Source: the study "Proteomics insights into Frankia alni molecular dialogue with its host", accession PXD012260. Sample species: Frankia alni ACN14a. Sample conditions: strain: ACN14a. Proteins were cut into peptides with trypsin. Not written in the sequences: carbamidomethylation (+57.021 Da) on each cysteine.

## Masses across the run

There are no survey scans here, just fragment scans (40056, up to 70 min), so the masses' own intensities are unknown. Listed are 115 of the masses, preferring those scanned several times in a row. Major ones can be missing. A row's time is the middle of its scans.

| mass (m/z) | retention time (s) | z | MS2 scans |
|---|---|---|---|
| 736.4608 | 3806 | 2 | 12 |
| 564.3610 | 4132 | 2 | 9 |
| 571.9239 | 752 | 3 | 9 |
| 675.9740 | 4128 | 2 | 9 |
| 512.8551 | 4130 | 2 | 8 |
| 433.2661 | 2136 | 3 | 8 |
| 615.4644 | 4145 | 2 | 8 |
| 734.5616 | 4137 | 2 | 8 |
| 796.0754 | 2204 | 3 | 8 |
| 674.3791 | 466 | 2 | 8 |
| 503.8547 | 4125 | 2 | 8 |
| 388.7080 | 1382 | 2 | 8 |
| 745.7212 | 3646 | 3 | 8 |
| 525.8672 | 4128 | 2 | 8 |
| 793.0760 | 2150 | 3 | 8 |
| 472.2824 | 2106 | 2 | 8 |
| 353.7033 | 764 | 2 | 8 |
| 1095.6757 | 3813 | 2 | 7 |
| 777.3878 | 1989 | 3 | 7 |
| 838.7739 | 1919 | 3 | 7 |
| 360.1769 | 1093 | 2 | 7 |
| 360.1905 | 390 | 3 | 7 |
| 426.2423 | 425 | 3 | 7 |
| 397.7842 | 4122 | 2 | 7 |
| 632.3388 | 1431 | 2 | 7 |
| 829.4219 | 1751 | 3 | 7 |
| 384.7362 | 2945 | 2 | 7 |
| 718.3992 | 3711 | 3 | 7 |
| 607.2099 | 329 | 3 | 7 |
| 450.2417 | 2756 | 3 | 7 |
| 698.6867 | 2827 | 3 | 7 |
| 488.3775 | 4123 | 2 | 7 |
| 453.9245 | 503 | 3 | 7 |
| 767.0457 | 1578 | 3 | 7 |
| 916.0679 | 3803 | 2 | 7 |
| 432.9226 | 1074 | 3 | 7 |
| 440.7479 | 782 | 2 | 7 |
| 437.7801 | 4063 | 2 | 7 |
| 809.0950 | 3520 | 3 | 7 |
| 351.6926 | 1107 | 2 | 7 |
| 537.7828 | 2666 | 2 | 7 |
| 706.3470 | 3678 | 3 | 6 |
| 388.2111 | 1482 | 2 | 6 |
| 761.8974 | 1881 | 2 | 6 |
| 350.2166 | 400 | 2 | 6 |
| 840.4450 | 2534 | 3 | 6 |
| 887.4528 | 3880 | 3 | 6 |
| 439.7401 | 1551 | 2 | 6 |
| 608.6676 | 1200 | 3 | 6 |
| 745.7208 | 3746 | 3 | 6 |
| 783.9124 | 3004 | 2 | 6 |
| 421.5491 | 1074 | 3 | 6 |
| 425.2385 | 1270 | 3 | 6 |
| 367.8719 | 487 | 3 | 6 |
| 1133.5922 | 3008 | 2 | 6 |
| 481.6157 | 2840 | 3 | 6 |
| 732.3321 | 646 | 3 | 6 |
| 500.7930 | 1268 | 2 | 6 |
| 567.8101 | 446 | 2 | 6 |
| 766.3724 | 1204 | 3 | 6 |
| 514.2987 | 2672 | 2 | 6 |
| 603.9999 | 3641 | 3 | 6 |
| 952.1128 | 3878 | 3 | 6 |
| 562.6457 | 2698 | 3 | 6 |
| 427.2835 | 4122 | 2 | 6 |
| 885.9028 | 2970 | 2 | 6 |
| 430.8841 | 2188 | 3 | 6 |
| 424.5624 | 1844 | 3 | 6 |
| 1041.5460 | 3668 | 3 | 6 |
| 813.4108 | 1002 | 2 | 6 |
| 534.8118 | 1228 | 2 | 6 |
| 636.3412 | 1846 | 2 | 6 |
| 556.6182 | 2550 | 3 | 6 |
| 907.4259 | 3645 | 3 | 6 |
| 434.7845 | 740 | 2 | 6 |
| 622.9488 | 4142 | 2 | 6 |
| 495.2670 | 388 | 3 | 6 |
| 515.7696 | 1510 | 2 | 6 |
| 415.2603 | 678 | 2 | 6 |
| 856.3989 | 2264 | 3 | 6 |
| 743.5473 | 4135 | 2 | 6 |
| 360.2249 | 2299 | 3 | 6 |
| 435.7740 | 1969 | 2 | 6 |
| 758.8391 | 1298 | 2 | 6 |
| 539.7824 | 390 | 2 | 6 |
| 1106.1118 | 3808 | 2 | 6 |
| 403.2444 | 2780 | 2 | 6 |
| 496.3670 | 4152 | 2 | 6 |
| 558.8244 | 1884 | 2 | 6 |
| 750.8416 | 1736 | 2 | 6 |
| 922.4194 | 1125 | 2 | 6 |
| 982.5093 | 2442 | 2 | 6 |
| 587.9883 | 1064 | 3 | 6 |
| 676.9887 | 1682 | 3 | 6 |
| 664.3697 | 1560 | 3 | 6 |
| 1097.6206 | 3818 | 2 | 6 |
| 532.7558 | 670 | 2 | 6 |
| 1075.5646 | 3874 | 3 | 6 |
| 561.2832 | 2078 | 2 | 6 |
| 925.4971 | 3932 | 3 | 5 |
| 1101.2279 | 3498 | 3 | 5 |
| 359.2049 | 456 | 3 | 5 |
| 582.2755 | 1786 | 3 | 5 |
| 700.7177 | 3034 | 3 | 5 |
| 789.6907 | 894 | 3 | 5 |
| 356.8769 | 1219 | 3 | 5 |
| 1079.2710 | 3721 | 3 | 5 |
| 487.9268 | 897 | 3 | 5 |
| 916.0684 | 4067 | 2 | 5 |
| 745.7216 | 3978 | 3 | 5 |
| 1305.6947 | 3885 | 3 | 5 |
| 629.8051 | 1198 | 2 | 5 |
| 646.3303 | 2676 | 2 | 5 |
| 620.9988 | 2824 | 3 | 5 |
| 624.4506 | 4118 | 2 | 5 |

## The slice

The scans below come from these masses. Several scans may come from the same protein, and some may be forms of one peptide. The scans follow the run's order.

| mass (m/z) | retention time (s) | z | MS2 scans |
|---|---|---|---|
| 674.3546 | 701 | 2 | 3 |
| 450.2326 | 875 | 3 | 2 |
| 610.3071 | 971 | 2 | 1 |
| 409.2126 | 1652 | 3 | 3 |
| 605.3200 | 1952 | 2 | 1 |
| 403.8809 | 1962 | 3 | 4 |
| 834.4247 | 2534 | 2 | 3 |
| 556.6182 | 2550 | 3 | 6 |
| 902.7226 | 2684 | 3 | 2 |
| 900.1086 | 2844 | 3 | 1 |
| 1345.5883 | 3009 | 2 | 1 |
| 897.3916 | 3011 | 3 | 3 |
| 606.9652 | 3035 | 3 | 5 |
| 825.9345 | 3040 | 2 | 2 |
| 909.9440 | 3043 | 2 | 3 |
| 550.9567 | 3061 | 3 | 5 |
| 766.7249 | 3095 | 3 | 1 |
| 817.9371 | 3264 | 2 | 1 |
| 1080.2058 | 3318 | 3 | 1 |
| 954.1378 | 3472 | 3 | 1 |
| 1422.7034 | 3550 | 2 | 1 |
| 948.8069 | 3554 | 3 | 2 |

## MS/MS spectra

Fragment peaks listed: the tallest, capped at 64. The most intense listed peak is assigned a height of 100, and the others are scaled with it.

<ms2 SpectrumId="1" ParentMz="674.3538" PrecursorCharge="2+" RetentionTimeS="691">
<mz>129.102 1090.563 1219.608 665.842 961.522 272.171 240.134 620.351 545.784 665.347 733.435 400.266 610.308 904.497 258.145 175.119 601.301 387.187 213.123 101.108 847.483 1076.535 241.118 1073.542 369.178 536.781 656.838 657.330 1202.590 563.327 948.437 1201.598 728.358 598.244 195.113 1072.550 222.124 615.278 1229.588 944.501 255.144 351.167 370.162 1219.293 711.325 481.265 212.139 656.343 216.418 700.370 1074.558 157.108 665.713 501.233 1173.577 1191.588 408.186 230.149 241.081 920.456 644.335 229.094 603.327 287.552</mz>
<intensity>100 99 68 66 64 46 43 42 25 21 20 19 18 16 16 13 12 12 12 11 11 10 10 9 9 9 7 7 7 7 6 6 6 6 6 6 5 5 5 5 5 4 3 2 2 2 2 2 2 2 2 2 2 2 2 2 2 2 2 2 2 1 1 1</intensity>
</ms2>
Assignment: KEEGGNLGYKPR
Probability: 99%
Fragment ions:
m/z 175.119: y1
m/z 272.171: y2
m/z 400.266: y3
m/z 563.327: y4
m/z 620.351: y5
m/z 733.435: y6
m/z 847.483: y7
m/z 904.497: y8
m/z 961.522: y9
m/z 481.265: y9(2+)
m/z 1090.563: y10
m/z 545.784: y10(2+)
m/z 1219.608: y11
m/z 610.308: y11(2+)
m/z 258.145: b2
m/z 387.187: b3
m/z 501.233: b5
m/z 615.278: b6
m/z 728.358: b7
m/z 948.437: b9
m/z 1076.535: b10
m/z 157.108: y1-H2O
m/z 255.144: y2-NH3
m/z 603.327: y5-NH3
m/z 944.501: y9-NH3
m/z 1072.550: y10-H2O
m/z 1073.542: y10-NH3
m/z 536.781: y10-H2O(2+)
m/z 1201.598: y11-H2O
m/z 1202.590: y11-NH3
m/z 601.301: y11-H2O(2+)
m/z 240.134: b2-H2O
m/z 241.118: b2-NH3
m/z 369.178: b3-H2O
m/z 370.162: b3-NH3
m/z 598.244: b6-NH3
m/z 711.325: b7-NH3
m/z 101.108: a1
m/z 230.149: a2
m/z 665.347: precursor-H2O(2+)
m/z 665.842: precursor-NH3(2+)
m/z 229.094: int(GGN)

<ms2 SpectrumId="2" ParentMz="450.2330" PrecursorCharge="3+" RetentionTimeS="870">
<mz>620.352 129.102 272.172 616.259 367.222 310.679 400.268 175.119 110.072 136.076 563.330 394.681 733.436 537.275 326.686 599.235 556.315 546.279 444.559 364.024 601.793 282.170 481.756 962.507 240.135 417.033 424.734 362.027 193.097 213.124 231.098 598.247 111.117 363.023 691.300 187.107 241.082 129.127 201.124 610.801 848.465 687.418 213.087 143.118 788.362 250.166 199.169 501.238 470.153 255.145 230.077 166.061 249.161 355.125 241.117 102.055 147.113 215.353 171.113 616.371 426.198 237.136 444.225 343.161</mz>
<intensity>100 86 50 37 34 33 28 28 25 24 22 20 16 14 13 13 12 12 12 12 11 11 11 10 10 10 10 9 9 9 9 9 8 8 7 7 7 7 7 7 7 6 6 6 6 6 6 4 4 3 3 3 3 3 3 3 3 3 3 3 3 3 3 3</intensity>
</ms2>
Relative to scan 1, the neutral mass is about 0.98 Da heavier. Shared peaks include that scan's y1, y2, y3, y4, y5 and y6. Moved by the same mass, divided by the ion's charge: scan 1's b6 to 616.259, y7 to 848.465, y9 to 962.507, y9(2+) to 481.756, y10(2+) to 546.279.
Assignment: KEEGGN[+0.9840]LGYKPR
Probability: 99%
Fragment ions:
m/z 175.119: y1
m/z 272.172: y2
m/z 400.268: y3
m/z 563.330: y4
m/z 282.170: y4(2+)
m/z 620.352: y5
m/z 310.679: y5(2+)
m/z 733.436: y6
m/z 367.222: y6(2+)
m/z 848.465: y7
m/z 424.734: y7(2+)
m/z 962.507: y9
m/z 481.756: y9(2+)
m/z 546.279: y10(2+)
m/z 610.801: y11(2+)
m/z 616.259: b6
m/z 255.145: y2-NH3
m/z 537.275: y10-H2O(2+)
m/z 601.793: y11-H2O(2+)
m/z 240.135: b2-H2O
m/z 241.117: b2-NH3
m/z 426.198: b4-H2O
m/z 598.247: b6-H2O
m/z 599.235: b6-NH3
m/z 444.225: precursor-H2O(3+)
m/z 444.559: precursor-NH3(3+)
m/z 143.118: int(LG-CO)
m/z 171.113: int(LG)
m/z 230.077: int(GGN[+0.9840])
m/z 343.161: int(GGN[+0.9840]L)
m/z 102.055: imm E
m/z 136.076: imm Y

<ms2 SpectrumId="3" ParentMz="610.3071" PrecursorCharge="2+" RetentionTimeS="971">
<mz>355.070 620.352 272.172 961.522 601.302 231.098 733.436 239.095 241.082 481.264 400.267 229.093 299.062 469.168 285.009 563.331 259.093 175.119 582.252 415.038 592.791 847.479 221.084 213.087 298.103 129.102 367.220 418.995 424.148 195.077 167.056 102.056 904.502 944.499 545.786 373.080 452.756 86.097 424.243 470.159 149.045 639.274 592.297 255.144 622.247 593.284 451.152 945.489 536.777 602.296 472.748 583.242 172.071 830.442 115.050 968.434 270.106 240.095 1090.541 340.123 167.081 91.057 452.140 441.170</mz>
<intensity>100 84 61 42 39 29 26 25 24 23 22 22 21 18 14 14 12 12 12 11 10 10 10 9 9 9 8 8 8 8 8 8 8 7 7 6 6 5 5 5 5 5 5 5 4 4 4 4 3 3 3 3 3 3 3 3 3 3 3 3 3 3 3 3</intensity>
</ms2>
Against scan 1, this peptide measures about 128.09 Da lighter. The peaks in common include that scan's y4, y5, y6, y7, y8, y9, y9(2+) and y10(2+). Shifted by that mass: scan 1's b3 to 259.093 (b2 here).
Assignment: EEGGNLGYKPR
Probability: 99%
Fragment ions:
m/z 175.119: y1
m/z 272.172: y2
m/z 400.267: y3
m/z 563.331: y4
m/z 620.352: y5
m/z 733.436: y6
m/z 367.220: y6(2+)
m/z 847.479: y7
m/z 424.243: y7(2+)
m/z 904.502: y8
m/z 452.756: y8(2+)
m/z 961.522: y9
m/z 481.264: y9(2+)
m/z 545.786: y10(2+)
m/z 259.093: b2
m/z 255.144: y2-NH3
m/z 944.499: y9-NH3
m/z 472.748: y9-NH3(2+)
m/z 536.777: y10-H2O(2+)
m/z 241.082: b2-H2O
m/z 298.103: b3-H2O
m/z 469.168: b5-H2O
m/z 582.252: b6-H2O
m/z 583.242: b6-NH3
m/z 639.274: b7-H2O
m/z 102.056: a1
m/z 231.098: a2
m/z 601.302: precursor-H2O(2+)
m/z 115.050: int(GG)
m/z 172.071: int(GN)
m/z 229.093: int(GGN)
m/z 86.097: imm L/I

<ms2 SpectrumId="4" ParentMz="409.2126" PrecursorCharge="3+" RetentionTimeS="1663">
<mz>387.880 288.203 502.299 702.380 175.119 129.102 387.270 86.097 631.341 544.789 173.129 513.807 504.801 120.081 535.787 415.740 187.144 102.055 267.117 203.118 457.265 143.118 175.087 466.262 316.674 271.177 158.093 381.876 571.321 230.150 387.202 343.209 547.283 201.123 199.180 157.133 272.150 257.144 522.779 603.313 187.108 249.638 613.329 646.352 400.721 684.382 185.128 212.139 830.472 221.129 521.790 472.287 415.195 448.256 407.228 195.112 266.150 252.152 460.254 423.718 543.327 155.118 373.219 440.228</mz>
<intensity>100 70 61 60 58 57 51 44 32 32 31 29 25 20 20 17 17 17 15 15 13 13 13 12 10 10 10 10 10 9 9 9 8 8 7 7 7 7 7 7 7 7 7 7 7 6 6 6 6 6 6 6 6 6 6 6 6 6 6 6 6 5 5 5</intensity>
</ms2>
Assignment: M[+15.9949]FTKAEDVLR
Probability: 99%
Fragment ions:
m/z 175.119: y1
m/z 288.203: y2
m/z 387.270: y3
m/z 502.299: y4
m/z 631.341: y5
m/z 702.380: y6
m/z 830.472: y7
m/z 415.740: y7(2+)
m/z 466.262: y8(2+)
m/z 158.093: y1-NH3
m/z 271.177: y2-NH3
m/z 613.329: y5-H2O
m/z 407.228: y7-NH3(2+)
m/z 460.254: b4-CH4SO
m/z 267.117: a2
m/z 387.880: precursor-CH4SO(3+)
m/z 212.139: int(TK-H2O)
m/z 230.150: int(TK)
m/z 448.256: int(FTKA)
m/z 86.097: imm L/I
m/z 102.055: imm E
m/z 120.081: imm F

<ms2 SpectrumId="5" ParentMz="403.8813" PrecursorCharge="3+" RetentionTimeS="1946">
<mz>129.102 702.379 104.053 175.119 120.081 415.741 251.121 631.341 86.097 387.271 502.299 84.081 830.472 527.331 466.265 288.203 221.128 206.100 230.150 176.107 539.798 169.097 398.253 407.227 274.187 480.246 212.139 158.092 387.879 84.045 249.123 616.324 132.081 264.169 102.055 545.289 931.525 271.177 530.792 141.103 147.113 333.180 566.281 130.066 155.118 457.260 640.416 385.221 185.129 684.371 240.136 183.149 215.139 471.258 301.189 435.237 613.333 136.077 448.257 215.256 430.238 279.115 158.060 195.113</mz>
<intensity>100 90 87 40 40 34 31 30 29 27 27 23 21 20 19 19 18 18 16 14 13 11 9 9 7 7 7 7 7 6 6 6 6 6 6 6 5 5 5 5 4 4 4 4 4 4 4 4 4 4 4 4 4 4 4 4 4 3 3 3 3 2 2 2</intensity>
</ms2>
Against scan 4, this peptide measures about 15.99 Da lighter. The peaks in common include scan 4's y2, y3, y4, y5, y6, y7, y7(2+) and y8(2+).
Assignment: MFTKAEDVLR
Probability: 99%
Fragment ions:
m/z 175.119: y1
m/z 288.203: y2
m/z 387.271: y3
m/z 502.299: y4
m/z 631.341: y5
m/z 702.379: y6
m/z 830.472: y7
m/z 415.741: y7(2+)
m/z 931.525: y8
m/z 466.265: y8(2+)
m/z 539.798: y9(2+)
m/z 279.115: b2
m/z 158.092: y1-NH3
m/z 271.177: y2-NH3
m/z 613.333: y5-H2O
m/z 684.371: y6-H2O
m/z 407.227: y7-NH3(2+)
m/z 457.260: y8-H2O(2+)
m/z 530.792: y9-H2O(2+)
m/z 251.121: a2
m/z 212.139: int(TK-H2O)
m/z 221.128: int(FT-CO)
m/z 230.150: int(TK)
m/z 249.123: int(FT)
m/z 301.189: int(TKA)
m/z 448.257: int(FTKA)
m/z 84.045: imm E-H2O
m/z 84.081: imm K-NH3
m/z 86.097: imm L/I
m/z 102.055: imm E
m/z 104.053: imm M
m/z 120.081: imm F

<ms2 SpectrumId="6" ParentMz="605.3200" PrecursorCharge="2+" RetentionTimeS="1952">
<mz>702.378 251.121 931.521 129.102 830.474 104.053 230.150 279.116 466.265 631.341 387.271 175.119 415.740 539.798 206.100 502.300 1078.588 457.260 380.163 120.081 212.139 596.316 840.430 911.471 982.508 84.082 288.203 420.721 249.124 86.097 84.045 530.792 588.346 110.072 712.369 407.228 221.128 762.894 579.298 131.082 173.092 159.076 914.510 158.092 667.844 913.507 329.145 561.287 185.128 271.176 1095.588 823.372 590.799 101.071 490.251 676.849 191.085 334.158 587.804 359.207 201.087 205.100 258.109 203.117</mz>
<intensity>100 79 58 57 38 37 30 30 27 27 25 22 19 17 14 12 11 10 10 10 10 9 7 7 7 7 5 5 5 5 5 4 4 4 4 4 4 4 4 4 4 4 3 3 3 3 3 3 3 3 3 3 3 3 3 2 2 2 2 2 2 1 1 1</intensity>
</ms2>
The same neutral mass as scan 5, at another charge and at about the same time. Shared peaks include that scan's y4, y5, y6, y7, y7(2+), y8, y8(2+) and y9(2+).
Assignment: MFTKAEDVLR
Probability: 99%
Fragment ions:
m/z 175.119: y1
m/z 288.203: y2
m/z 387.271: y3
m/z 502.300: y4
m/z 631.341: y5
m/z 702.378: y6
m/z 830.474: y7
m/z 415.740: y7(2+)
m/z 931.521: y8
m/z 466.265: y8(2+)
m/z 1078.588: y9
m/z 539.798: y9(2+)
m/z 279.116: b2
m/z 380.163: b3
m/z 579.298: b5
m/z 823.372: b7
m/z 158.092: y1-NH3
m/z 271.176: y2-NH3
m/z 407.228: y7-NH3(2+)
m/z 913.507: y8-H2O
m/z 457.260: y8-H2O(2+)
m/z 530.792: y9-H2O(2+)
m/z 490.251: b4-H2O
m/z 561.287: b5-H2O
m/z 251.121: a2
m/z 596.316: precursor-H2O(2+)
m/z 173.092: int(AE-CO)
m/z 201.087: int(AE)
m/z 212.139: int(TK-H2O)
m/z 221.128: int(FT-CO)
m/z 230.150: int(TK)
m/z 249.124: int(FT)
m/z 84.045: imm E-H2O
m/z 84.082: imm K-NH3
m/z 86.097: imm L/I
m/z 104.053: imm M
m/z 120.081: imm F
m/z 914.510: y8-H2O iso1
Likely co-fragmented peptide: ASMTAEQLAAHDATLQR, charge 3, m/z 605.30; its peaks: b2 159.076, y5 588.346, y7 840.430, y8 911.471, y9 982.508, y10 1095.588

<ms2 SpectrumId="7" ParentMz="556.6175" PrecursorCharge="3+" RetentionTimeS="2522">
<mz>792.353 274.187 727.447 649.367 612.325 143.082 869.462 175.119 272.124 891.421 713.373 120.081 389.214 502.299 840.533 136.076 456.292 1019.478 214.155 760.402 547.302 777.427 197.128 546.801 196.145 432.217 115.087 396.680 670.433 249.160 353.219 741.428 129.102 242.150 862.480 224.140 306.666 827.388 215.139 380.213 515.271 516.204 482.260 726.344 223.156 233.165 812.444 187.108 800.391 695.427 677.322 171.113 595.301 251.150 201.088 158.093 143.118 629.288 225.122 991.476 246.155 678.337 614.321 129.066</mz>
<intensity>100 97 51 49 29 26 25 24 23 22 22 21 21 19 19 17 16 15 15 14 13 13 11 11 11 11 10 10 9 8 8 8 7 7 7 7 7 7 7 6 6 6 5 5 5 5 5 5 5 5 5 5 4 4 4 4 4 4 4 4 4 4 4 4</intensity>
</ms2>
Assignment: YIRDEDVQFIDVR
Probability: 99%
Fragment ions:
m/z 175.119: y1
m/z 274.187: y2
m/z 389.214: y3
m/z 502.299: y4
m/z 649.367: y5
m/z 777.427: y6
m/z 677.322: b5
m/z 792.353: b6
m/z 396.680: b6(2+)
m/z 891.421: b7
m/z 1019.478: b8
m/z 158.093: y1-NH3
m/z 760.402: y6-NH3
m/z 380.213: y6-H2O(2+)
m/z 249.160: a2
m/z 516.204: int(RDED)
m/z 120.081: imm F
m/z 136.076: imm Y
Likely co-fragmented peptide: AAELGLTPIAR, charge 2, m/z 556.33; its peaks: b2 143.082, y2 246.155, b3 272.124, y4 456.292, y7 727.447, y8 840.533

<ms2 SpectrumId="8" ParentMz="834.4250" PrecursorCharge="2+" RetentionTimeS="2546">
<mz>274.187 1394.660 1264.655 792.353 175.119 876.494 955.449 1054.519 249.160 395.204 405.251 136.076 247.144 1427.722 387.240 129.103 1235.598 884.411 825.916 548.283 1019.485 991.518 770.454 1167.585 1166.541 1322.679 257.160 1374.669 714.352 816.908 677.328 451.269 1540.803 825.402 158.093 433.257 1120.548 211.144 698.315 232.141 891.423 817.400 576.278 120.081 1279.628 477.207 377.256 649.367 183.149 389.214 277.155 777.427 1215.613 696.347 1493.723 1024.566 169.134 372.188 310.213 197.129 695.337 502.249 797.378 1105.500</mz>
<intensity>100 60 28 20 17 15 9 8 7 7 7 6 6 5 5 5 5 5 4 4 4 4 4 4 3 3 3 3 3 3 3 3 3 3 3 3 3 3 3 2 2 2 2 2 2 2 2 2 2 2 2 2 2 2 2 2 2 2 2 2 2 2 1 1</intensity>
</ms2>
The same neutral mass as scan 7, in a different charge state and at about the same time. Shared peaks include that scan's b6, b7, b8, y1, y2, y3, y5 and y6.
Assignment: YIRDEDVQFIDVR
Probability: 99%
Fragment ions:
m/z 175.119: y1
m/z 274.187: y2
m/z 389.214: y3
m/z 649.367: y5
m/z 777.427: y6
m/z 876.494: y7
m/z 991.518: y8
m/z 1120.548: y9
m/z 1235.598: y10
m/z 696.347: y11(2+)
m/z 277.155: b2
m/z 433.257: b3
m/z 548.283: b4
m/z 677.328: b5
m/z 792.353: b6
m/z 891.423: b7
m/z 1019.485: b8
m/z 1166.541: b9
m/z 1279.628: b10
m/z 1394.660: b11
m/z 1493.723: b12
m/z 158.093: y1-NH3
m/z 257.160: y2-NH3
m/z 372.188: y3-NH3
m/z 1374.669: y11-NH3
m/z 249.160: a2
m/z 825.916: precursor-NH3(2+)
m/z 120.081: imm F
m/z 136.076: imm Y

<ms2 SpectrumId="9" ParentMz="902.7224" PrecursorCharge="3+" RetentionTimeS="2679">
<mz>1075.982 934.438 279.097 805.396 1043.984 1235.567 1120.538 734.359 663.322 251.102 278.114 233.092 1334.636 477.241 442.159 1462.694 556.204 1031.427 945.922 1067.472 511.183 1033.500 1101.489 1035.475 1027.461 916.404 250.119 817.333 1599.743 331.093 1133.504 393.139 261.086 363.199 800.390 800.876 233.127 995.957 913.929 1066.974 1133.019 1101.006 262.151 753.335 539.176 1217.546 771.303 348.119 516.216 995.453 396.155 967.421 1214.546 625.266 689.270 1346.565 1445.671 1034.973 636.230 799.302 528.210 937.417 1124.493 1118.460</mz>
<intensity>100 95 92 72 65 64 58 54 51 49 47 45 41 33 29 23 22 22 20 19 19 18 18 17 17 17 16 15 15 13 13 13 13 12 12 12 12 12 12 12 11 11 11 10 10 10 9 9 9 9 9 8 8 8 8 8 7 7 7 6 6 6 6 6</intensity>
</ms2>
Assignment: YDYNPYGSM[+15.9949]HQVDSVEAAWNTSR
Probability: 99%
Fragment ions:
m/z 262.151: y2
m/z 363.199: y3
m/z 477.241: y4
m/z 663.322: y5
m/z 734.359: y6
m/z 805.396: y7
m/z 934.438: y8
m/z 1033.500: y9
m/z 1120.538: y10
m/z 1235.567: y11
m/z 1334.636: y12
m/z 1462.694: y13
m/z 1599.743: y14
m/z 945.922: y17(2+)
m/z 1027.461: y18(2+)
m/z 1075.982: y19(2+)
m/z 1214.546: y21(2+)
m/z 279.097: b2
m/z 442.159: b3
m/z 556.204: b4
m/z 1217.546: y11-H2O
m/z 1445.671: y13-NH3
m/z 913.929: y17-CH4SO(2+)
m/z 937.417: y17-NH3(2+)
m/z 995.453: y18-CH4SO(2+)
m/z 1043.984: y19-CH4SO(2+)
m/z 1066.974: y19-H2O(2+)
m/z 1067.472: y19-NH3(2+)
m/z 1124.493: y20-NH3(2+)
m/z 261.086: b2-H2O
m/z 539.176: b4-NH3
m/z 636.230: b5-NH3
m/z 251.102: a2
m/z 528.210: a4
m/z 250.119: int(YN-CO)
m/z 278.114: int(YN)
m/z 393.139: int(DYN)
m/z 689.270: int(PYGSM[+15.9949]H)
m/z 995.957: y18-CH4SO(2+) iso1

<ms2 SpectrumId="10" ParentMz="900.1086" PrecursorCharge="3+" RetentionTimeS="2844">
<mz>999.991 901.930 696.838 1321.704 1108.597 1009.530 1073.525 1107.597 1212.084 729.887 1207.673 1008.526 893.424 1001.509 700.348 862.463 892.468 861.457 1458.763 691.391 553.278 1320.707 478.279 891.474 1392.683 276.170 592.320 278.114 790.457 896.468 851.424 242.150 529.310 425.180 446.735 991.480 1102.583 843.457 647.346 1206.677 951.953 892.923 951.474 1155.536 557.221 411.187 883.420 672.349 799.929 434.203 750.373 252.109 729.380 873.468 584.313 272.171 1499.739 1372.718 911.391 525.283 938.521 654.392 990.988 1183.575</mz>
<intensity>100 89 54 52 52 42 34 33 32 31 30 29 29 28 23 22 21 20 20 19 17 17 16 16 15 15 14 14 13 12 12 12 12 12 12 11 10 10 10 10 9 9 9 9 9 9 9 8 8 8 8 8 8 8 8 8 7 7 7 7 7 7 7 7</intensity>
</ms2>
Assignment: FKGGYFPVPPTDHFTDLRSEMTR
Probability: 90%
Fragment ions:
m/z 892.468: y7
m/z 446.735: y7(2+)
m/z 1392.683: y11
m/z 696.838: y11(2+)
m/z 901.930: y15(2+)
m/z 951.474: y16(2+)
m/z 999.991: y17(2+)
m/z 1073.525: y18(2+)
m/z 1183.575: y20(2+)
m/z 276.170: b2
m/z 553.278: b5
m/z 700.348: b6
m/z 896.468: b8
m/z 1212.084: b21(2+)
m/z 892.923: y15-H2O(2+)
m/z 893.424: y15-NH3(2+)
m/z 990.988: y17-H2O(2+)
m/z 991.480: y17-NH3(2+)
m/z 951.953: b17-NH3(2+)
m/z 525.283: a5
m/z 672.349: a6
m/z 278.114: int(GGY)
m/z 411.187: int(PPTD)
m/z 425.180: int(GGYF)
Likely co-fragmented peptide: IGAVHNVVFGGFAPSAVR, charge 2, m/z 899.49; its peaks: b3 242.150, b5 478.279, y5 529.310, b6 592.320, b7 691.391, b8 790.457, y9 861.457, y10 1008.526, y11 1107.597, y13 1320.707

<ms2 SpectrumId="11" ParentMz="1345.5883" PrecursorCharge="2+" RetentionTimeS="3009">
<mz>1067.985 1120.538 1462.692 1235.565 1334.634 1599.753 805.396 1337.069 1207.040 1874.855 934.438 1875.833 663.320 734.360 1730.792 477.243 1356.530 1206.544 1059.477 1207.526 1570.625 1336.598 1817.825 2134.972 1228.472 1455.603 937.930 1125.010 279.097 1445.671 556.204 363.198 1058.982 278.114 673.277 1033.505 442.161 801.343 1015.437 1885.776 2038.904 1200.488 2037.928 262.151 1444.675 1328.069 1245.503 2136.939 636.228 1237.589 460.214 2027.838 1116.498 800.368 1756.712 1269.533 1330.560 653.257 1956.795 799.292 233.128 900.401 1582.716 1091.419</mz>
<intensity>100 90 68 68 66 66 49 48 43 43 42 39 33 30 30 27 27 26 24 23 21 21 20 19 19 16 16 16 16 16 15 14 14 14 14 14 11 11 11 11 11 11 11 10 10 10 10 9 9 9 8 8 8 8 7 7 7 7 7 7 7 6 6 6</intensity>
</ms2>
Compared with scan 9, this peptide measures about 15.98 Da lighter. The peaks in common include scan 9's y7, y8, y9, y10, y11, y12, y13 and y14. Moved by the same mass, divided by the ion's charge: that scan's y17(2+) to 937.930, y19(2+) to 1067.985, y21(2+) to 1206.544.
Assignment: YDYNPYGSMHQVDSVEAAWNTSR
Probability: 99%
Fragment ions:
m/z 262.151: y2
m/z 363.198: y3
m/z 477.243: y4
m/z 663.320: y5
m/z 734.360: y6
m/z 805.396: y7
m/z 934.438: y8
m/z 1033.505: y9
m/z 1120.538: y10
m/z 1235.565: y11
m/z 1334.634: y12
m/z 1462.692: y13
m/z 1599.753: y14
m/z 1730.792: y15
m/z 1817.825: y16
m/z 1874.855: y17
m/z 937.930: y17(2+)
m/z 2037.928: y18
m/z 2134.972: y19
m/z 1067.985: y19(2+)
m/z 1125.010: y20(2+)
m/z 1206.544: y21(2+)
m/z 279.097: b2
m/z 442.161: b3
m/z 556.204: b4
m/z 653.257: b5
m/z 1091.419: b9
m/z 1228.472: b10
m/z 1356.530: b11
m/z 1455.603: b12
m/z 1570.625: b13
m/z 1756.712: b15
m/z 1885.776: b16
m/z 1956.795: b17
m/z 2027.838: b18
m/z 460.214: y4-NH3
m/z 1444.675: y13-H2O
m/z 1445.671: y13-NH3
m/z 1582.716: y14-NH3
m/z 900.401: y16-H2O(2+)
m/z 1058.982: y19-H2O(2+)
m/z 1059.477: y19-NH3(2+)
m/z 1116.498: y20-NH3(2+)
m/z 636.228: b5-NH3
m/z 799.292: b6-NH3
m/z 1337.069: precursor-NH3(2+)
m/z 278.114: int(YN)
m/z 673.277: int(PYGSMH)
m/z 1207.040: y21(2+) iso1

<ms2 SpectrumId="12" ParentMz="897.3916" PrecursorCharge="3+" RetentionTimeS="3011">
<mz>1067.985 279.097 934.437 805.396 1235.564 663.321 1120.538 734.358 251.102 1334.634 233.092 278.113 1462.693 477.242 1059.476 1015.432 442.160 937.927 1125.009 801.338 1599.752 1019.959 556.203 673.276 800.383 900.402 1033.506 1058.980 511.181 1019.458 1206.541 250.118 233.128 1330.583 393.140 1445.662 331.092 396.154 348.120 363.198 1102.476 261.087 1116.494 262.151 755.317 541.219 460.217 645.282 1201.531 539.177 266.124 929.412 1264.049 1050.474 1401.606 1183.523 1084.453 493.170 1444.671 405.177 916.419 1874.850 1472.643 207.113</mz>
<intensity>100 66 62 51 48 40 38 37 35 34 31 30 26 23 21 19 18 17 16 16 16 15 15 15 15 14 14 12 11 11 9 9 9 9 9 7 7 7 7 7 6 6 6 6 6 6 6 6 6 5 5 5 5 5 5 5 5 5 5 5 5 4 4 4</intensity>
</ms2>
Same neutral mass as scan 11, in a different charge state and at about the same time. Recurring here: that scan's y12, y13, y14, y17, y17(2+), y19(2+), y20(2+) and y21(2+).
Assignment: YDYNPYGSMHQVDSVEAAWNTSR
Probability: 99%
Fragment ions:
m/z 262.151: y2
m/z 363.198: y3
m/z 477.242: y4
m/z 663.321: y5
m/z 734.358: y6
m/z 805.396: y7
m/z 934.437: y8
m/z 1033.506: y9
m/z 1120.538: y10
m/z 1235.564: y11
m/z 1334.634: y12
m/z 1462.693: y13
m/z 1599.752: y14
m/z 800.383: y14(2+)
m/z 1874.850: y17
m/z 937.927: y17(2+)
m/z 1019.458: y18(2+)
m/z 1067.985: y19(2+)
m/z 1125.009: y20(2+)
m/z 1206.541: y21(2+)
m/z 1264.049: y22(2+)
m/z 279.097: b2
m/z 442.160: b3
m/z 556.203: b4
m/z 460.217: y4-NH3
m/z 916.419: y8-H2O
m/z 1444.671: y13-H2O
m/z 1445.662: y13-NH3
m/z 929.412: y17-NH3(2+)
m/z 1058.980: y19-H2O(2+)
m/z 1059.476: y19-NH3(2+)
m/z 1116.494: y20-NH3(2+)
m/z 261.087: b2-H2O
m/z 539.177: b4-NH3
m/z 251.102: a2
m/z 250.118: int(YN-CO)
m/z 266.124: int(HQ)
m/z 278.113: int(YN)
m/z 393.140: int(DYN)
m/z 405.177: int(PYGS)
m/z 673.276: int(PYGSMH)
m/z 1019.959: y18(2+) iso1

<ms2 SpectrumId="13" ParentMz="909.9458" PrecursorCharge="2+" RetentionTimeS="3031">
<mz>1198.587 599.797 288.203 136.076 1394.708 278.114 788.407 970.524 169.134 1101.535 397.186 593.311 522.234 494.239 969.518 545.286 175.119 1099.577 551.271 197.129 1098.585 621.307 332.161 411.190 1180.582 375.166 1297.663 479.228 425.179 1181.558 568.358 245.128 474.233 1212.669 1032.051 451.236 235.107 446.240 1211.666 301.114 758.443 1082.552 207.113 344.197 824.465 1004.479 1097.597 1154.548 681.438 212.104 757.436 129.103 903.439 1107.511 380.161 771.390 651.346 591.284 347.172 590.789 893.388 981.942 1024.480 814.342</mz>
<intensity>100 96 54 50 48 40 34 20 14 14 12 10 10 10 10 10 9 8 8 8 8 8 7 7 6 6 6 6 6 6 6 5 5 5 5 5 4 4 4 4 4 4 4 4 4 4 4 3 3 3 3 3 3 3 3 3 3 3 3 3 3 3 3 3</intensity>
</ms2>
Assignment: GGYFPVPPTDHFTDLR
Probability: 99%
Fragment ions:
m/z 175.119: y1
m/z 288.203: y2
m/z 651.346: y5
m/z 788.407: y6
m/z 903.439: y7
m/z 1004.479: y8
m/z 1101.535: y9
m/z 551.271: y9(2+)
m/z 1198.587: y10
m/z 599.797: y10(2+)
m/z 1297.663: y11
m/z 1394.708: y12
m/z 771.390: y13(2+)
m/z 278.114: b3
m/z 425.179: b4
m/z 522.234: b5
m/z 621.307: b6
m/z 1180.582: y10-H2O
m/z 1181.558: y10-NH3
m/z 590.789: y10-H2O(2+)
m/z 591.284: y10-NH3(2+)
m/z 397.186: a4
m/z 494.239: a5
m/z 593.311: a6
m/z 169.134: int(PV-CO)
m/z 197.129: int(PV)
m/z 245.128: int(FP)
m/z 344.197: int(FPV)
m/z 411.190: int(PPTD)
m/z 136.076: imm Y

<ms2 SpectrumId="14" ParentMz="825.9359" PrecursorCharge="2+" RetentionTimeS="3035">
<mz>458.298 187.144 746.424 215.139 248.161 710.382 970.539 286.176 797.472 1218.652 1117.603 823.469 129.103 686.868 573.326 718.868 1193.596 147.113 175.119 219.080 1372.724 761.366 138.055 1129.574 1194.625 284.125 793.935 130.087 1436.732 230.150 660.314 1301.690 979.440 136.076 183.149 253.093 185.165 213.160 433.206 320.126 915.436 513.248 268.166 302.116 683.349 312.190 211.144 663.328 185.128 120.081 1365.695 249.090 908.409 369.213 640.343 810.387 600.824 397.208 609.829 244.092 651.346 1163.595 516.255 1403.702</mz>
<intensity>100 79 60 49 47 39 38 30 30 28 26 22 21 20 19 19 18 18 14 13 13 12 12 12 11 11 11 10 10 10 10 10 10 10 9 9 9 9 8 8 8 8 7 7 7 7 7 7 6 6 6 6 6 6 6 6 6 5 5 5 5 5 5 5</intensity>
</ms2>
Assignment: TLAM[+15.9949]TFFIHDPITK
Probability: 99%
Fragment ions:
m/z 147.113: y1
m/z 248.161: y2
m/z 458.298: y4
m/z 573.326: y5
m/z 710.382: y6
m/z 823.469: y7
m/z 970.539: y8
m/z 1117.603: y9
m/z 1218.652: y10
m/z 609.829: y10(2+)
m/z 1365.695: y11
m/z 683.349: y11(2+)
m/z 1436.732: y12
m/z 718.868: y12(2+)
m/z 215.139: b2
m/z 286.176: b3
m/z 1403.702: b12
m/z 129.103: y1-H2O
m/z 130.087: y1-NH3
m/z 230.150: y2-H2O
m/z 600.824: y10-H2O(2+)
m/z 1301.690: y11-CH4SO
m/z 651.346: y11-CH4SO(2+)
m/z 1372.724: y12-CH4SO
m/z 686.868: y12-CH4SO(2+)
m/z 268.166: b3-H2O
m/z 369.213: b4-CH4SO
m/z 516.255: b5-H2O
m/z 810.387: b7-H2O
m/z 1129.574: b10-CH4SO
m/z 187.144: a2
m/z 793.935: precursor-CH4SO(2+)
m/z 183.149: int(PI-CO)
m/z 185.128: int(LA)
m/z 211.144: int(PI)
m/z 219.080: int(AM[+15.9949])
m/z 249.090: int(M[+15.9949]T)
m/z 253.093: int(HD)
m/z 302.116: int(AM[+15.9949]T-H2O)
m/z 312.190: int(PIT)
m/z 320.126: int(AM[+15.9949]T)
m/z 513.248: int(FIHD)
m/z 120.081: imm F

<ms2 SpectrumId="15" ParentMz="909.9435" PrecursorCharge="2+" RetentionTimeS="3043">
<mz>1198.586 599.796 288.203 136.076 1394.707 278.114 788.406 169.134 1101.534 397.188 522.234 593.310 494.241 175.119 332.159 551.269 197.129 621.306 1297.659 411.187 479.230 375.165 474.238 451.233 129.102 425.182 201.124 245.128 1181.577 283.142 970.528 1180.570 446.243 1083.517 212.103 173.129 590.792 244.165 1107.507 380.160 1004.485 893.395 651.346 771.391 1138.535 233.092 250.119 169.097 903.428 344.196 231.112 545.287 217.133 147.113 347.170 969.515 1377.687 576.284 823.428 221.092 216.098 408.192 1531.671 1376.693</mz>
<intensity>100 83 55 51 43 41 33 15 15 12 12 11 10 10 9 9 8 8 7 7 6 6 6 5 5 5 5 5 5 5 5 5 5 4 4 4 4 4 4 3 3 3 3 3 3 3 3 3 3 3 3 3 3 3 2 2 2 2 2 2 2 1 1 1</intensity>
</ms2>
The same precursor as scan 13 and at about the same time. Shared peaks include that scan's y8, y9, y9(2+), y10, y10(2+), y11, y12 and y13(2+).
Assignment: GGYFPVPPTDHFTDLR
Probability: 99%
Fragment ions:
m/z 175.119: y1
m/z 288.203: y2
m/z 651.346: y5
m/z 788.406: y6
m/z 903.428: y7
m/z 1004.485: y8
m/z 1101.534: y9
m/z 551.269: y9(2+)
m/z 1198.586: y10
m/z 599.796: y10(2+)
m/z 1297.659: y11
m/z 1394.707: y12
m/z 771.391: y13(2+)
m/z 278.114: b3
m/z 425.182: b4
m/z 522.234: b5
m/z 621.306: b6
m/z 1083.517: y9-H2O
m/z 1180.570: y10-H2O
m/z 590.792: y10-H2O(2+)
m/z 1376.693: y12-H2O
m/z 1377.687: y12-NH3
m/z 250.119: a3
m/z 397.188: a4
m/z 494.241: a5
m/z 593.310: a6
m/z 169.134: int(PV-CO)
m/z 197.129: int(PV)
m/z 217.133: int(FP-CO)
m/z 221.092: int(GY)
m/z 245.128: int(FP)
m/z 344.196: int(FPV)
m/z 408.192: int(YFP)
m/z 411.187: int(PPTD)
m/z 136.076: imm Y
m/z 1181.577: y10-H2O iso1

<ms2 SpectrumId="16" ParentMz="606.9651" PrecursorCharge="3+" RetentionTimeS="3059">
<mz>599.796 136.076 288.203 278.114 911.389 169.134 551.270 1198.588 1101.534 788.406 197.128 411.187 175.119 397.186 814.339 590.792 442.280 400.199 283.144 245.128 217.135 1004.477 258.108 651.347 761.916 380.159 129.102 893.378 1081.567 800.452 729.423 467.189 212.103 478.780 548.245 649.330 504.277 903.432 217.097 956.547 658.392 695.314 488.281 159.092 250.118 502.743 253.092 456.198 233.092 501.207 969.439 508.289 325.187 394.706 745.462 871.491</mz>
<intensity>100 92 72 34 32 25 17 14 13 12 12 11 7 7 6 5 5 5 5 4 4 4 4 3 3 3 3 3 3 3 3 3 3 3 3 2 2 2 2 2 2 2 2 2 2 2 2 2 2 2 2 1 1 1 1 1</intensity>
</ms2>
Same neutral mass as scan 15, in a different charge state and at about the same time. Recurring here: scan 15's y5, y6, y7, y8, y9, y9(2+), y10 and y10(2+).
Assignment: GGYFPVPPTDHFTDLR
Probability: 99%
Fragment ions:
m/z 175.119: y1
m/z 288.203: y2
m/z 504.277: y4
m/z 651.347: y5
m/z 788.406: y6
m/z 394.706: y6(2+)
m/z 903.432: y7
m/z 1004.477: y8
m/z 502.743: y8(2+)
m/z 1101.534: y9
m/z 551.270: y9(2+)
m/z 1198.588: y10
m/z 599.796: y10(2+)
m/z 649.330: y11(2+)
m/z 278.114: b3
m/z 590.792: y10-H2O(2+)
m/z 250.118: a3
m/z 169.134: int(PV-CO)
m/z 197.128: int(PV)
m/z 217.135: int(FP-CO)
m/z 245.128: int(FP)
m/z 253.092: int(DH)
m/z 411.187: int(PPTD)
m/z 501.207: int(TDHF)
m/z 548.245: int(PPTDH)
m/z 695.314: int(PPTDHF)
m/z 136.076: imm Y

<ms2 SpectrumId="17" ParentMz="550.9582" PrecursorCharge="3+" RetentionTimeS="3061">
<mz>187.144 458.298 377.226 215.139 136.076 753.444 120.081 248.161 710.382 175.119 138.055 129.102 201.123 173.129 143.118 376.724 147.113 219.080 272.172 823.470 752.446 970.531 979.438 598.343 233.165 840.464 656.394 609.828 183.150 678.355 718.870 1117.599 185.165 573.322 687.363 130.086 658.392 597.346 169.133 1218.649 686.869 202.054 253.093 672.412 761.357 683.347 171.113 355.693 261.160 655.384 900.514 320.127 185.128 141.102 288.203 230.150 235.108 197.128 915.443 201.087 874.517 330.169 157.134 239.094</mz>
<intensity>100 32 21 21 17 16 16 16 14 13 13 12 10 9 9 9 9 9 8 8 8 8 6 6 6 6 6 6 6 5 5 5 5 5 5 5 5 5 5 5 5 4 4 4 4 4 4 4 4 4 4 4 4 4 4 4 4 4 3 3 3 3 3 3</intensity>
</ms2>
The same neutral mass as scan 14, in a different charge state and at about the same time. Shared peaks include that scan's y6, y7, y8, y9, y10, y10(2+), y11(2+) and y12(2+).
Assignment: TLAM[+15.9949]TFFIHDPITK
Probability: 99%
Fragment ions:
m/z 147.113: y1
m/z 248.161: y2
m/z 458.298: y4
m/z 573.322: y5
m/z 710.382: y6
m/z 355.693: y6(2+)
m/z 823.470: y7
m/z 970.531: y8
m/z 1117.599: y9
m/z 1218.649: y10
m/z 609.828: y10(2+)
m/z 683.347: y11(2+)
m/z 718.870: y12(2+)
m/z 215.139: b2
m/z 129.102: y1-H2O
m/z 130.086: y1-NH3
m/z 230.150: y2-H2O
m/z 686.869: y12-CH4SO(2+)
m/z 197.128: b2-H2O
m/z 187.144: a2
m/z 157.134: int(LA-CO)
m/z 185.128: int(LA)
m/z 219.080: int(AM[+15.9949])
m/z 233.165: int(FI-CO)
m/z 253.093: int(HD)
m/z 261.160: int(FI)
m/z 320.127: int(AM[+15.9949]T)
m/z 120.081: imm F

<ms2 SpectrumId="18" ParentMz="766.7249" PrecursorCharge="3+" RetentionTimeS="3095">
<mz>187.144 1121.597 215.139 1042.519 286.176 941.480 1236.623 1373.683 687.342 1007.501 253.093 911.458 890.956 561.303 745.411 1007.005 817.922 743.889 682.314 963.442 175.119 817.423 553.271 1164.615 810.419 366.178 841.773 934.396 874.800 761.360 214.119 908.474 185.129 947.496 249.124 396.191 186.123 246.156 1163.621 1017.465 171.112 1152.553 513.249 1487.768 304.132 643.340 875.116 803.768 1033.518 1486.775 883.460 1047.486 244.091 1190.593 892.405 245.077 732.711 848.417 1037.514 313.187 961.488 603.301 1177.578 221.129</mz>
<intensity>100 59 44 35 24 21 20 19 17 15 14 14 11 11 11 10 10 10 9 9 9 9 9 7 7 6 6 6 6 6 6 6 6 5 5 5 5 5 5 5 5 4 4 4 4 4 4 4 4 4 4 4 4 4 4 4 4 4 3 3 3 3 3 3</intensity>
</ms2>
Against scan 14, the neutral mass is about 647.30 Da heavier. Recurring here: scan 14's b2 and b3. Shifted by that mass, divided by the ion's charge: scan 14's y11(2+) to 1007.005 (y16(2+) here), y12(2+) to 1042.519 (y17(2+) here).
Assignment: TLAMTFFIHDPITKEQYSR
Probability: 99%
Fragment ions:
m/z 175.119: y1
m/z 553.271: y4
m/z 682.314: y5
m/z 810.419: y6
m/z 911.458: y7
m/z 1121.597: y9
m/z 561.303: y9(2+)
m/z 1236.623: y10
m/z 1373.683: y11
m/z 687.342: y11(2+)
m/z 1486.775: y12
m/z 743.889: y12(2+)
m/z 817.423: y13(2+)
m/z 890.956: y14(2+)
m/z 941.480: y15(2+)
m/z 1007.005: y16(2+)
m/z 1042.519: y17(2+)
m/z 215.139: b2
m/z 286.176: b3
m/z 1177.578: b10
m/z 1033.518: y17-H2O(2+)
m/z 187.144: a2
m/z 185.129: int(LA)
m/z 221.129: int(TF-CO)
m/z 249.124: int(TF)
m/z 253.093: int(HD)
m/z 304.132: int(AMT)
m/z 366.178: int(IHD)
m/z 396.191: int(TFF)
m/z 513.249: int(FIHD)
m/z 817.922: y13(2+) iso1
m/z 1007.501: y16(2+) iso1
m/z 1487.768: y12 iso1

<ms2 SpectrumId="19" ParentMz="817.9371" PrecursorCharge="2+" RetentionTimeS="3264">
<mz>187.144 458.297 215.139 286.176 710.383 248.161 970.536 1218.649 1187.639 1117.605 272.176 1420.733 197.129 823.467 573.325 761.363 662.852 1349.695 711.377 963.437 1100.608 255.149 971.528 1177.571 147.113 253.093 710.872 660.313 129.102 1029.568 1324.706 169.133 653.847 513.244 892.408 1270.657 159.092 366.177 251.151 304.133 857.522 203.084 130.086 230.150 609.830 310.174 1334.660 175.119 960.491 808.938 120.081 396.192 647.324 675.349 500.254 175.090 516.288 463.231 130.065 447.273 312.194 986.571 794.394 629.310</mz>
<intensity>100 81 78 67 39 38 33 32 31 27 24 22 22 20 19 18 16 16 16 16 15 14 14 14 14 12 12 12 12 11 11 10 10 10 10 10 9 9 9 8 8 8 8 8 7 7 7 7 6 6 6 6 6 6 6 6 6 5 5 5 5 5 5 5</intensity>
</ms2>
Relative to scan 17, the neutral mass is about 15.99 Da lighter. The peaks in common include that scan's y4, y5, y6, y7, y8, y9, y10 and y10(2+). Moved by the same mass, divided by the ion's charge: that scan's y11(2+) to 675.349, y12(2+) to 710.872.
Assignment: TLAMTFFIHDPITK
Probability: 99%
Fragment ions:
m/z 147.113: y1
m/z 248.161: y2
m/z 458.297: y4
m/z 573.325: y5
m/z 710.383: y6
m/z 823.467: y7
m/z 970.536: y8
m/z 1117.605: y9
m/z 1218.649: y10
m/z 609.830: y10(2+)
m/z 1349.695: y11
m/z 675.349: y11(2+)
m/z 1420.733: y12
m/z 710.872: y12(2+)
m/z 215.139: b2
m/z 286.176: b3
m/z 1177.571: b10
m/z 129.102: y1-H2O
m/z 130.086: y1-NH3
m/z 230.150: y2-H2O
m/z 197.129: b2-H2O
m/z 500.254: b5-H2O
m/z 647.324: b6-H2O
m/z 794.394: b7-H2O
m/z 187.144: a2
m/z 175.090: int(AM-CO)
m/z 203.084: int(AM)
m/z 251.151: int(IH)
m/z 253.093: int(HD)
m/z 304.133: int(AMT)
m/z 312.194: int(PIT)
m/z 366.177: int(IHD)
m/z 396.192: int(TFF)
m/z 463.231: int(IHDP)
m/z 513.244: int(FIHD)
m/z 120.081: imm F
m/z 711.377: y12(2+) iso1

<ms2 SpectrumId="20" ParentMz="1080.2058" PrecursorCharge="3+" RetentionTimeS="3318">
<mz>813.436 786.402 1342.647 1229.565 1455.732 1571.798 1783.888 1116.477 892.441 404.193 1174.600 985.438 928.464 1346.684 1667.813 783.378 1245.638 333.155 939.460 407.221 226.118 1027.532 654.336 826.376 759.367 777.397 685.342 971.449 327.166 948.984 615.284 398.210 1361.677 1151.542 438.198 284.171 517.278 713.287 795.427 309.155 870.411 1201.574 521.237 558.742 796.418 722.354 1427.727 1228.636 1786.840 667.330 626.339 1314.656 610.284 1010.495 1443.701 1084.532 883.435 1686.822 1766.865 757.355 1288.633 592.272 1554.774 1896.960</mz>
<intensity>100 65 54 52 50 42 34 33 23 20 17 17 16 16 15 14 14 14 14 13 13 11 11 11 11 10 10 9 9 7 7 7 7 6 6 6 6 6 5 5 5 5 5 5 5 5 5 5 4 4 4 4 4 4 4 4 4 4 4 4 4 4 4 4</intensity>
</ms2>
Assignment: GFQAIHESDMLLLPDPQTAFVDPFREHK
Probability: 99%
Fragment ions:
m/z 284.171: y2
m/z 813.436: y6
m/z 407.221: y6(2+)
m/z 928.464: y7
m/z 1027.532: y8
m/z 1174.600: y9
m/z 1245.638: y10
m/z 1346.684: y11
m/z 1571.798: y13
m/z 786.402: y13(2+)
m/z 1686.822: y14
m/z 1783.888: y15
m/z 892.441: y15(2+)
m/z 1896.960: y16
m/z 948.984: y16(2+)
m/z 1361.677: y23(2+)
m/z 333.155: b3
m/z 404.193: b4
m/z 517.278: b5
m/z 654.336: b6
m/z 783.378: b7
m/z 870.411: b8
m/z 985.438: b9
m/z 1116.477: b10
m/z 558.742: b10(2+)
m/z 1229.565: b11
m/z 615.284: b11(2+)
m/z 1342.647: b12
m/z 1455.732: b13
m/z 1667.813: b15
m/z 795.427: y6-H2O
m/z 796.418: y6-NH3
m/z 1554.774: y13-NH3
m/z 777.397: y13-H2O(2+)
m/z 1766.865: y15-NH3
m/z 883.435: y15-H2O(2+)
m/z 626.339: a6
m/z 1201.574: a11
m/z 1314.656: a12
m/z 1427.727: a13
m/z 226.118: int(PQ)
m/z 309.155: int(PQT-H2O)
m/z 327.166: int(PQT)
m/z 438.198: int(PDPQ)
m/z 610.284: int(PDPQTA)
m/z 667.330: int(PFREH)

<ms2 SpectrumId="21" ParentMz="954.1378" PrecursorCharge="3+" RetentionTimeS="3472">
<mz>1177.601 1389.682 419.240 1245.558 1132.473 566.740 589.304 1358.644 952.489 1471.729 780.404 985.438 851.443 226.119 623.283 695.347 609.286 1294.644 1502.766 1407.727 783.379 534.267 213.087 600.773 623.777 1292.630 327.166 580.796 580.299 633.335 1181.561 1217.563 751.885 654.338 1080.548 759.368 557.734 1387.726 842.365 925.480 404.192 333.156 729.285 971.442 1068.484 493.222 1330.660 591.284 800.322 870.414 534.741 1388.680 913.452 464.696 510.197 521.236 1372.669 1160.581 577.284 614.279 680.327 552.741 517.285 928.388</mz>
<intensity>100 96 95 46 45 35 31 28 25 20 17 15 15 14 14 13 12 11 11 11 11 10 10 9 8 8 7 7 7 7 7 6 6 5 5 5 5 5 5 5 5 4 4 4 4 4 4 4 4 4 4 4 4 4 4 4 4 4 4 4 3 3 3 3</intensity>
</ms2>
Compared with scan 20, the neutral mass is about 378.20 Da lighter. Shared peaks include that scan's b3, b4, b6, b7, b8 and b9.
Assignment: GFQAIHESDM[+15.9949]LLLPDPQTAFVDPFR
Probability: 99%
Fragment ions:
m/z 419.240: y3
m/z 534.267: y4
m/z 633.335: y5
m/z 780.404: y6
m/z 851.443: y7
m/z 952.489: y8
m/z 1080.548: y9
m/z 1177.601: y10
m/z 589.304: y10(2+)
m/z 1292.630: y11
m/z 1389.682: y12
m/z 695.347: y12(2+)
m/z 1502.766: y13
m/z 751.885: y13(2+)
m/z 333.156: b3
m/z 404.192: b4
m/z 654.338: b6
m/z 783.379: b7
m/z 870.414: b8
m/z 985.438: b9
m/z 493.222: b9(2+)
m/z 1132.473: b10
m/z 566.740: b10(2+)
m/z 1245.558: b11
m/z 623.283: b11(2+)
m/z 1358.644: b12
m/z 1471.729: b13
m/z 1160.581: y10-NH3
m/z 580.299: y10-H2O(2+)
m/z 580.796: y10-NH3(2+)
m/z 557.734: b10-H2O(2+)
m/z 1181.561: b11-CH4SO
m/z 614.279: b11-H2O(2+)
m/z 1294.644: b12-CH4SO
m/z 1407.727: b13-CH4SO
m/z 1217.563: a11
m/z 213.087: int(PD)
m/z 226.119: int(PQ)
m/z 327.166: int(PQT)

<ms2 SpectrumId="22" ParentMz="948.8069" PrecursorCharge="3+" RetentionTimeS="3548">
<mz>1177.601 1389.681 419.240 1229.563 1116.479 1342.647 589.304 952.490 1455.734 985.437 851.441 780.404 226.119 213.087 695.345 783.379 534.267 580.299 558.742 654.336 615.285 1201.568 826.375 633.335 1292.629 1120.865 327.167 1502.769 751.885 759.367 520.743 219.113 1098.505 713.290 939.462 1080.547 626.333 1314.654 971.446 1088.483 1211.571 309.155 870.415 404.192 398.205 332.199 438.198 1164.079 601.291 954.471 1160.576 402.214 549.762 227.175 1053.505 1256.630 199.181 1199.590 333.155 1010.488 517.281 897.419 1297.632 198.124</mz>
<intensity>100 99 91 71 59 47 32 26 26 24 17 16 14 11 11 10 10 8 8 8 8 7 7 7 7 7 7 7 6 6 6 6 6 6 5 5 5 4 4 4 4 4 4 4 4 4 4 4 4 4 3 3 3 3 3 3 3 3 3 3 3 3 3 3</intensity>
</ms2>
Compared with scan 21, the neutral mass is about 15.99 Da lighter. The peaks in common include scan 21's y9, y10, y10(2+), y11, y12, y12(2+), y13 and y13(2+). Shifted by that mass, divided by the ion's charge: scan 21's b10 to 1116.479, b10(2+) to 558.742, b11 to 1229.563, b11(2+) to 615.285, b12 to 1342.647.
Assignment: GFQAIHESDMLLLPDPQTAFVDPFR
Probability: 99%
Fragment ions:
m/z 419.240: y3
m/z 534.267: y4
m/z 633.335: y5
m/z 780.404: y6
m/z 851.441: y7
m/z 952.490: y8
m/z 1080.547: y9
m/z 1177.601: y10
m/z 589.304: y10(2+)
m/z 1292.629: y11
m/z 1389.681: y12
m/z 695.345: y12(2+)
m/z 1502.769: y13
m/z 751.885: y13(2+)
m/z 1256.630: y22(2+)
m/z 333.155: b3
m/z 404.192: b4
m/z 517.281: b5
m/z 654.336: b6
m/z 783.379: b7
m/z 870.415: b8
m/z 985.437: b9
m/z 1116.479: b10
m/z 558.742: b10(2+)
m/z 1229.563: b11
m/z 615.285: b11(2+)
m/z 1342.647: b12
m/z 1455.734: b13
m/z 402.214: y3-NH3
m/z 1160.576: y10-NH3
m/z 580.299: y10-H2O(2+)
m/z 1088.483: a10
m/z 1201.568: a11
m/z 1314.654: a12
m/z 198.124: int(PQ-CO)
m/z 199.181: int(LL-CO)
m/z 213.087: int(PD)
m/z 219.113: int(AF)
m/z 226.119: int(PQ)
m/z 227.175: int(LL)
m/z 309.155: int(PQT-H2O)
m/z 327.167: int(PQT)
m/z 398.205: int(PQTA)
m/z 438.198: int(PDPQ)

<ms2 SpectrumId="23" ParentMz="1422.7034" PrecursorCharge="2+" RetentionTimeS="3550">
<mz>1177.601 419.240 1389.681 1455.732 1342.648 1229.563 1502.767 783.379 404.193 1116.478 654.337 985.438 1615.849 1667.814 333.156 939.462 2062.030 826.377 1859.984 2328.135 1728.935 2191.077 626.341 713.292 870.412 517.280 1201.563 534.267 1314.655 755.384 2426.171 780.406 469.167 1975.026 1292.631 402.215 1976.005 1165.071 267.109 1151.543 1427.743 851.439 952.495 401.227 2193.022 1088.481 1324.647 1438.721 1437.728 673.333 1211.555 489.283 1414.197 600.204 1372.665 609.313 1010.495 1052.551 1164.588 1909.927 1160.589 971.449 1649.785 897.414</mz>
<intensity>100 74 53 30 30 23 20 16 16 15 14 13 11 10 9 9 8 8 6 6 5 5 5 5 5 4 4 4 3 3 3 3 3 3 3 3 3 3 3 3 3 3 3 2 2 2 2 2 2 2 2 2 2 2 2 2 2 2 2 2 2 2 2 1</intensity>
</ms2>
The same neutral mass as scan 22, in a different charge state and at about the same time. Shared peaks include scan 22's y4, y6, y7, y8, y10, y11, y12 and y13.
Assignment: GFQAIHESDMLLLPDPQTAFVDPFR
Probability: 99%
Fragment ions:
m/z 419.240: y3
m/z 534.267: y4
m/z 780.406: y6
m/z 851.439: y7
m/z 952.495: y8
m/z 1177.601: y10
m/z 1292.631: y11
m/z 1389.681: y12
m/z 1502.767: y13
m/z 1615.849: y14
m/z 1728.935: y15
m/z 1859.984: y16
m/z 2062.030: y18
m/z 2191.077: y19
m/z 2328.135: y20
m/z 333.156: b3
m/z 404.193: b4
m/z 517.280: b5
m/z 654.337: b6
m/z 783.379: b7
m/z 870.412: b8
m/z 985.438: b9
m/z 1116.478: b10
m/z 1229.563: b11
m/z 1342.648: b12
m/z 1455.732: b13
m/z 1667.814: b15
m/z 2426.171: b22
m/z 401.227: y3-H2O
m/z 402.215: y3-NH3
m/z 1372.665: y12-NH3
m/z 1211.555: b11-H2O
m/z 1324.647: b12-H2O
m/z 1437.728: b13-H2O
m/z 489.283: a5
m/z 626.341: a6
m/z 755.384: a7
m/z 1088.481: a10
m/z 1201.563: a11
m/z 1314.655: a12
m/z 1427.743: a13
m/z 1414.197: precursor-NH3(2+)
m/z 267.109: int(HE)
m/z 469.167: int(HESD)
m/z 1438.721: b13-H2O iso1

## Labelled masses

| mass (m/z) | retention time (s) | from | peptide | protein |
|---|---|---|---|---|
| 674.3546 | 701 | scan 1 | KEEGGNLGYKPR | glnA |
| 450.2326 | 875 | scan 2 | KEEGGN[+0.9840]LGYKPR | glnA |
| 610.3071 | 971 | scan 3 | EEGGNLGYKPR | glnA |
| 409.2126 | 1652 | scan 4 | M[+15.9949]FTKAEDVLR | glnA |
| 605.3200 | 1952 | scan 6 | MFTKAEDVLR | glnA |
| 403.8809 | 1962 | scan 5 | MFTKAEDVLR | glnA |
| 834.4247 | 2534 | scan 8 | YIRDEDVQFIDVR | glnA |
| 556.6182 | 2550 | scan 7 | YIRDEDVQFIDVR | glnA |
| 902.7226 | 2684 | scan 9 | YDYNPYGSM[+15.9949]HQVDSVEAAWNTSR | glnA |
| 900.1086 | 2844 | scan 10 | FKGGYFPVPPTDHFTDLRSEMTR | glnA |
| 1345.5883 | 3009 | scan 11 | YDYNPYGSMHQVDSVEAAWNTSR | glnA |
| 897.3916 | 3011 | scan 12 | YDYNPYGSMHQVDSVEAAWNTSR | glnA |
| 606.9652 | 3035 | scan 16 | GGYFPVPPTDHFTDLR | glnA |
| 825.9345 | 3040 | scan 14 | TLAM[+15.9949]TFFIHDPITK | glnA |
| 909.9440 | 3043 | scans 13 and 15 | GGYFPVPPTDHFTDLR | glnA |
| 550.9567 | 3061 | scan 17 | TLAM[+15.9949]TFFIHDPITK | glnA |
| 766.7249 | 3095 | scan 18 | TLAMTFFIHDPITKEQYSR | glnA |
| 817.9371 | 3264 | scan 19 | TLAMTFFIHDPITK | glnA |
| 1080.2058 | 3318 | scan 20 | GFQAIHESDMLLLPDPQTAFVDPFREHK | glnA |
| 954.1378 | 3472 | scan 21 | GFQAIHESDM[+15.9949]LLLPDPQTAFVDPFR | glnA |
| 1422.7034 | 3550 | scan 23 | GFQAIHESDMLLLPDPQTAFVDPFR | glnA |
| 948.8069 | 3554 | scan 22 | GFQAIHESDMLLLPDPQTAFVDPFR | glnA |

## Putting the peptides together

- Scans 1, 2, 3, 4, 5, 6, 7, 8, 9, 10, 11, 12, 13, 14, 15, 16, 17, 18, 19, 20, 21, 22 and 23: 11 peptides of Glutamine synthetase (glnA, Q0RFE4). These scans cover residues 1-23, 59-105 and 143-200 of its 474 residues.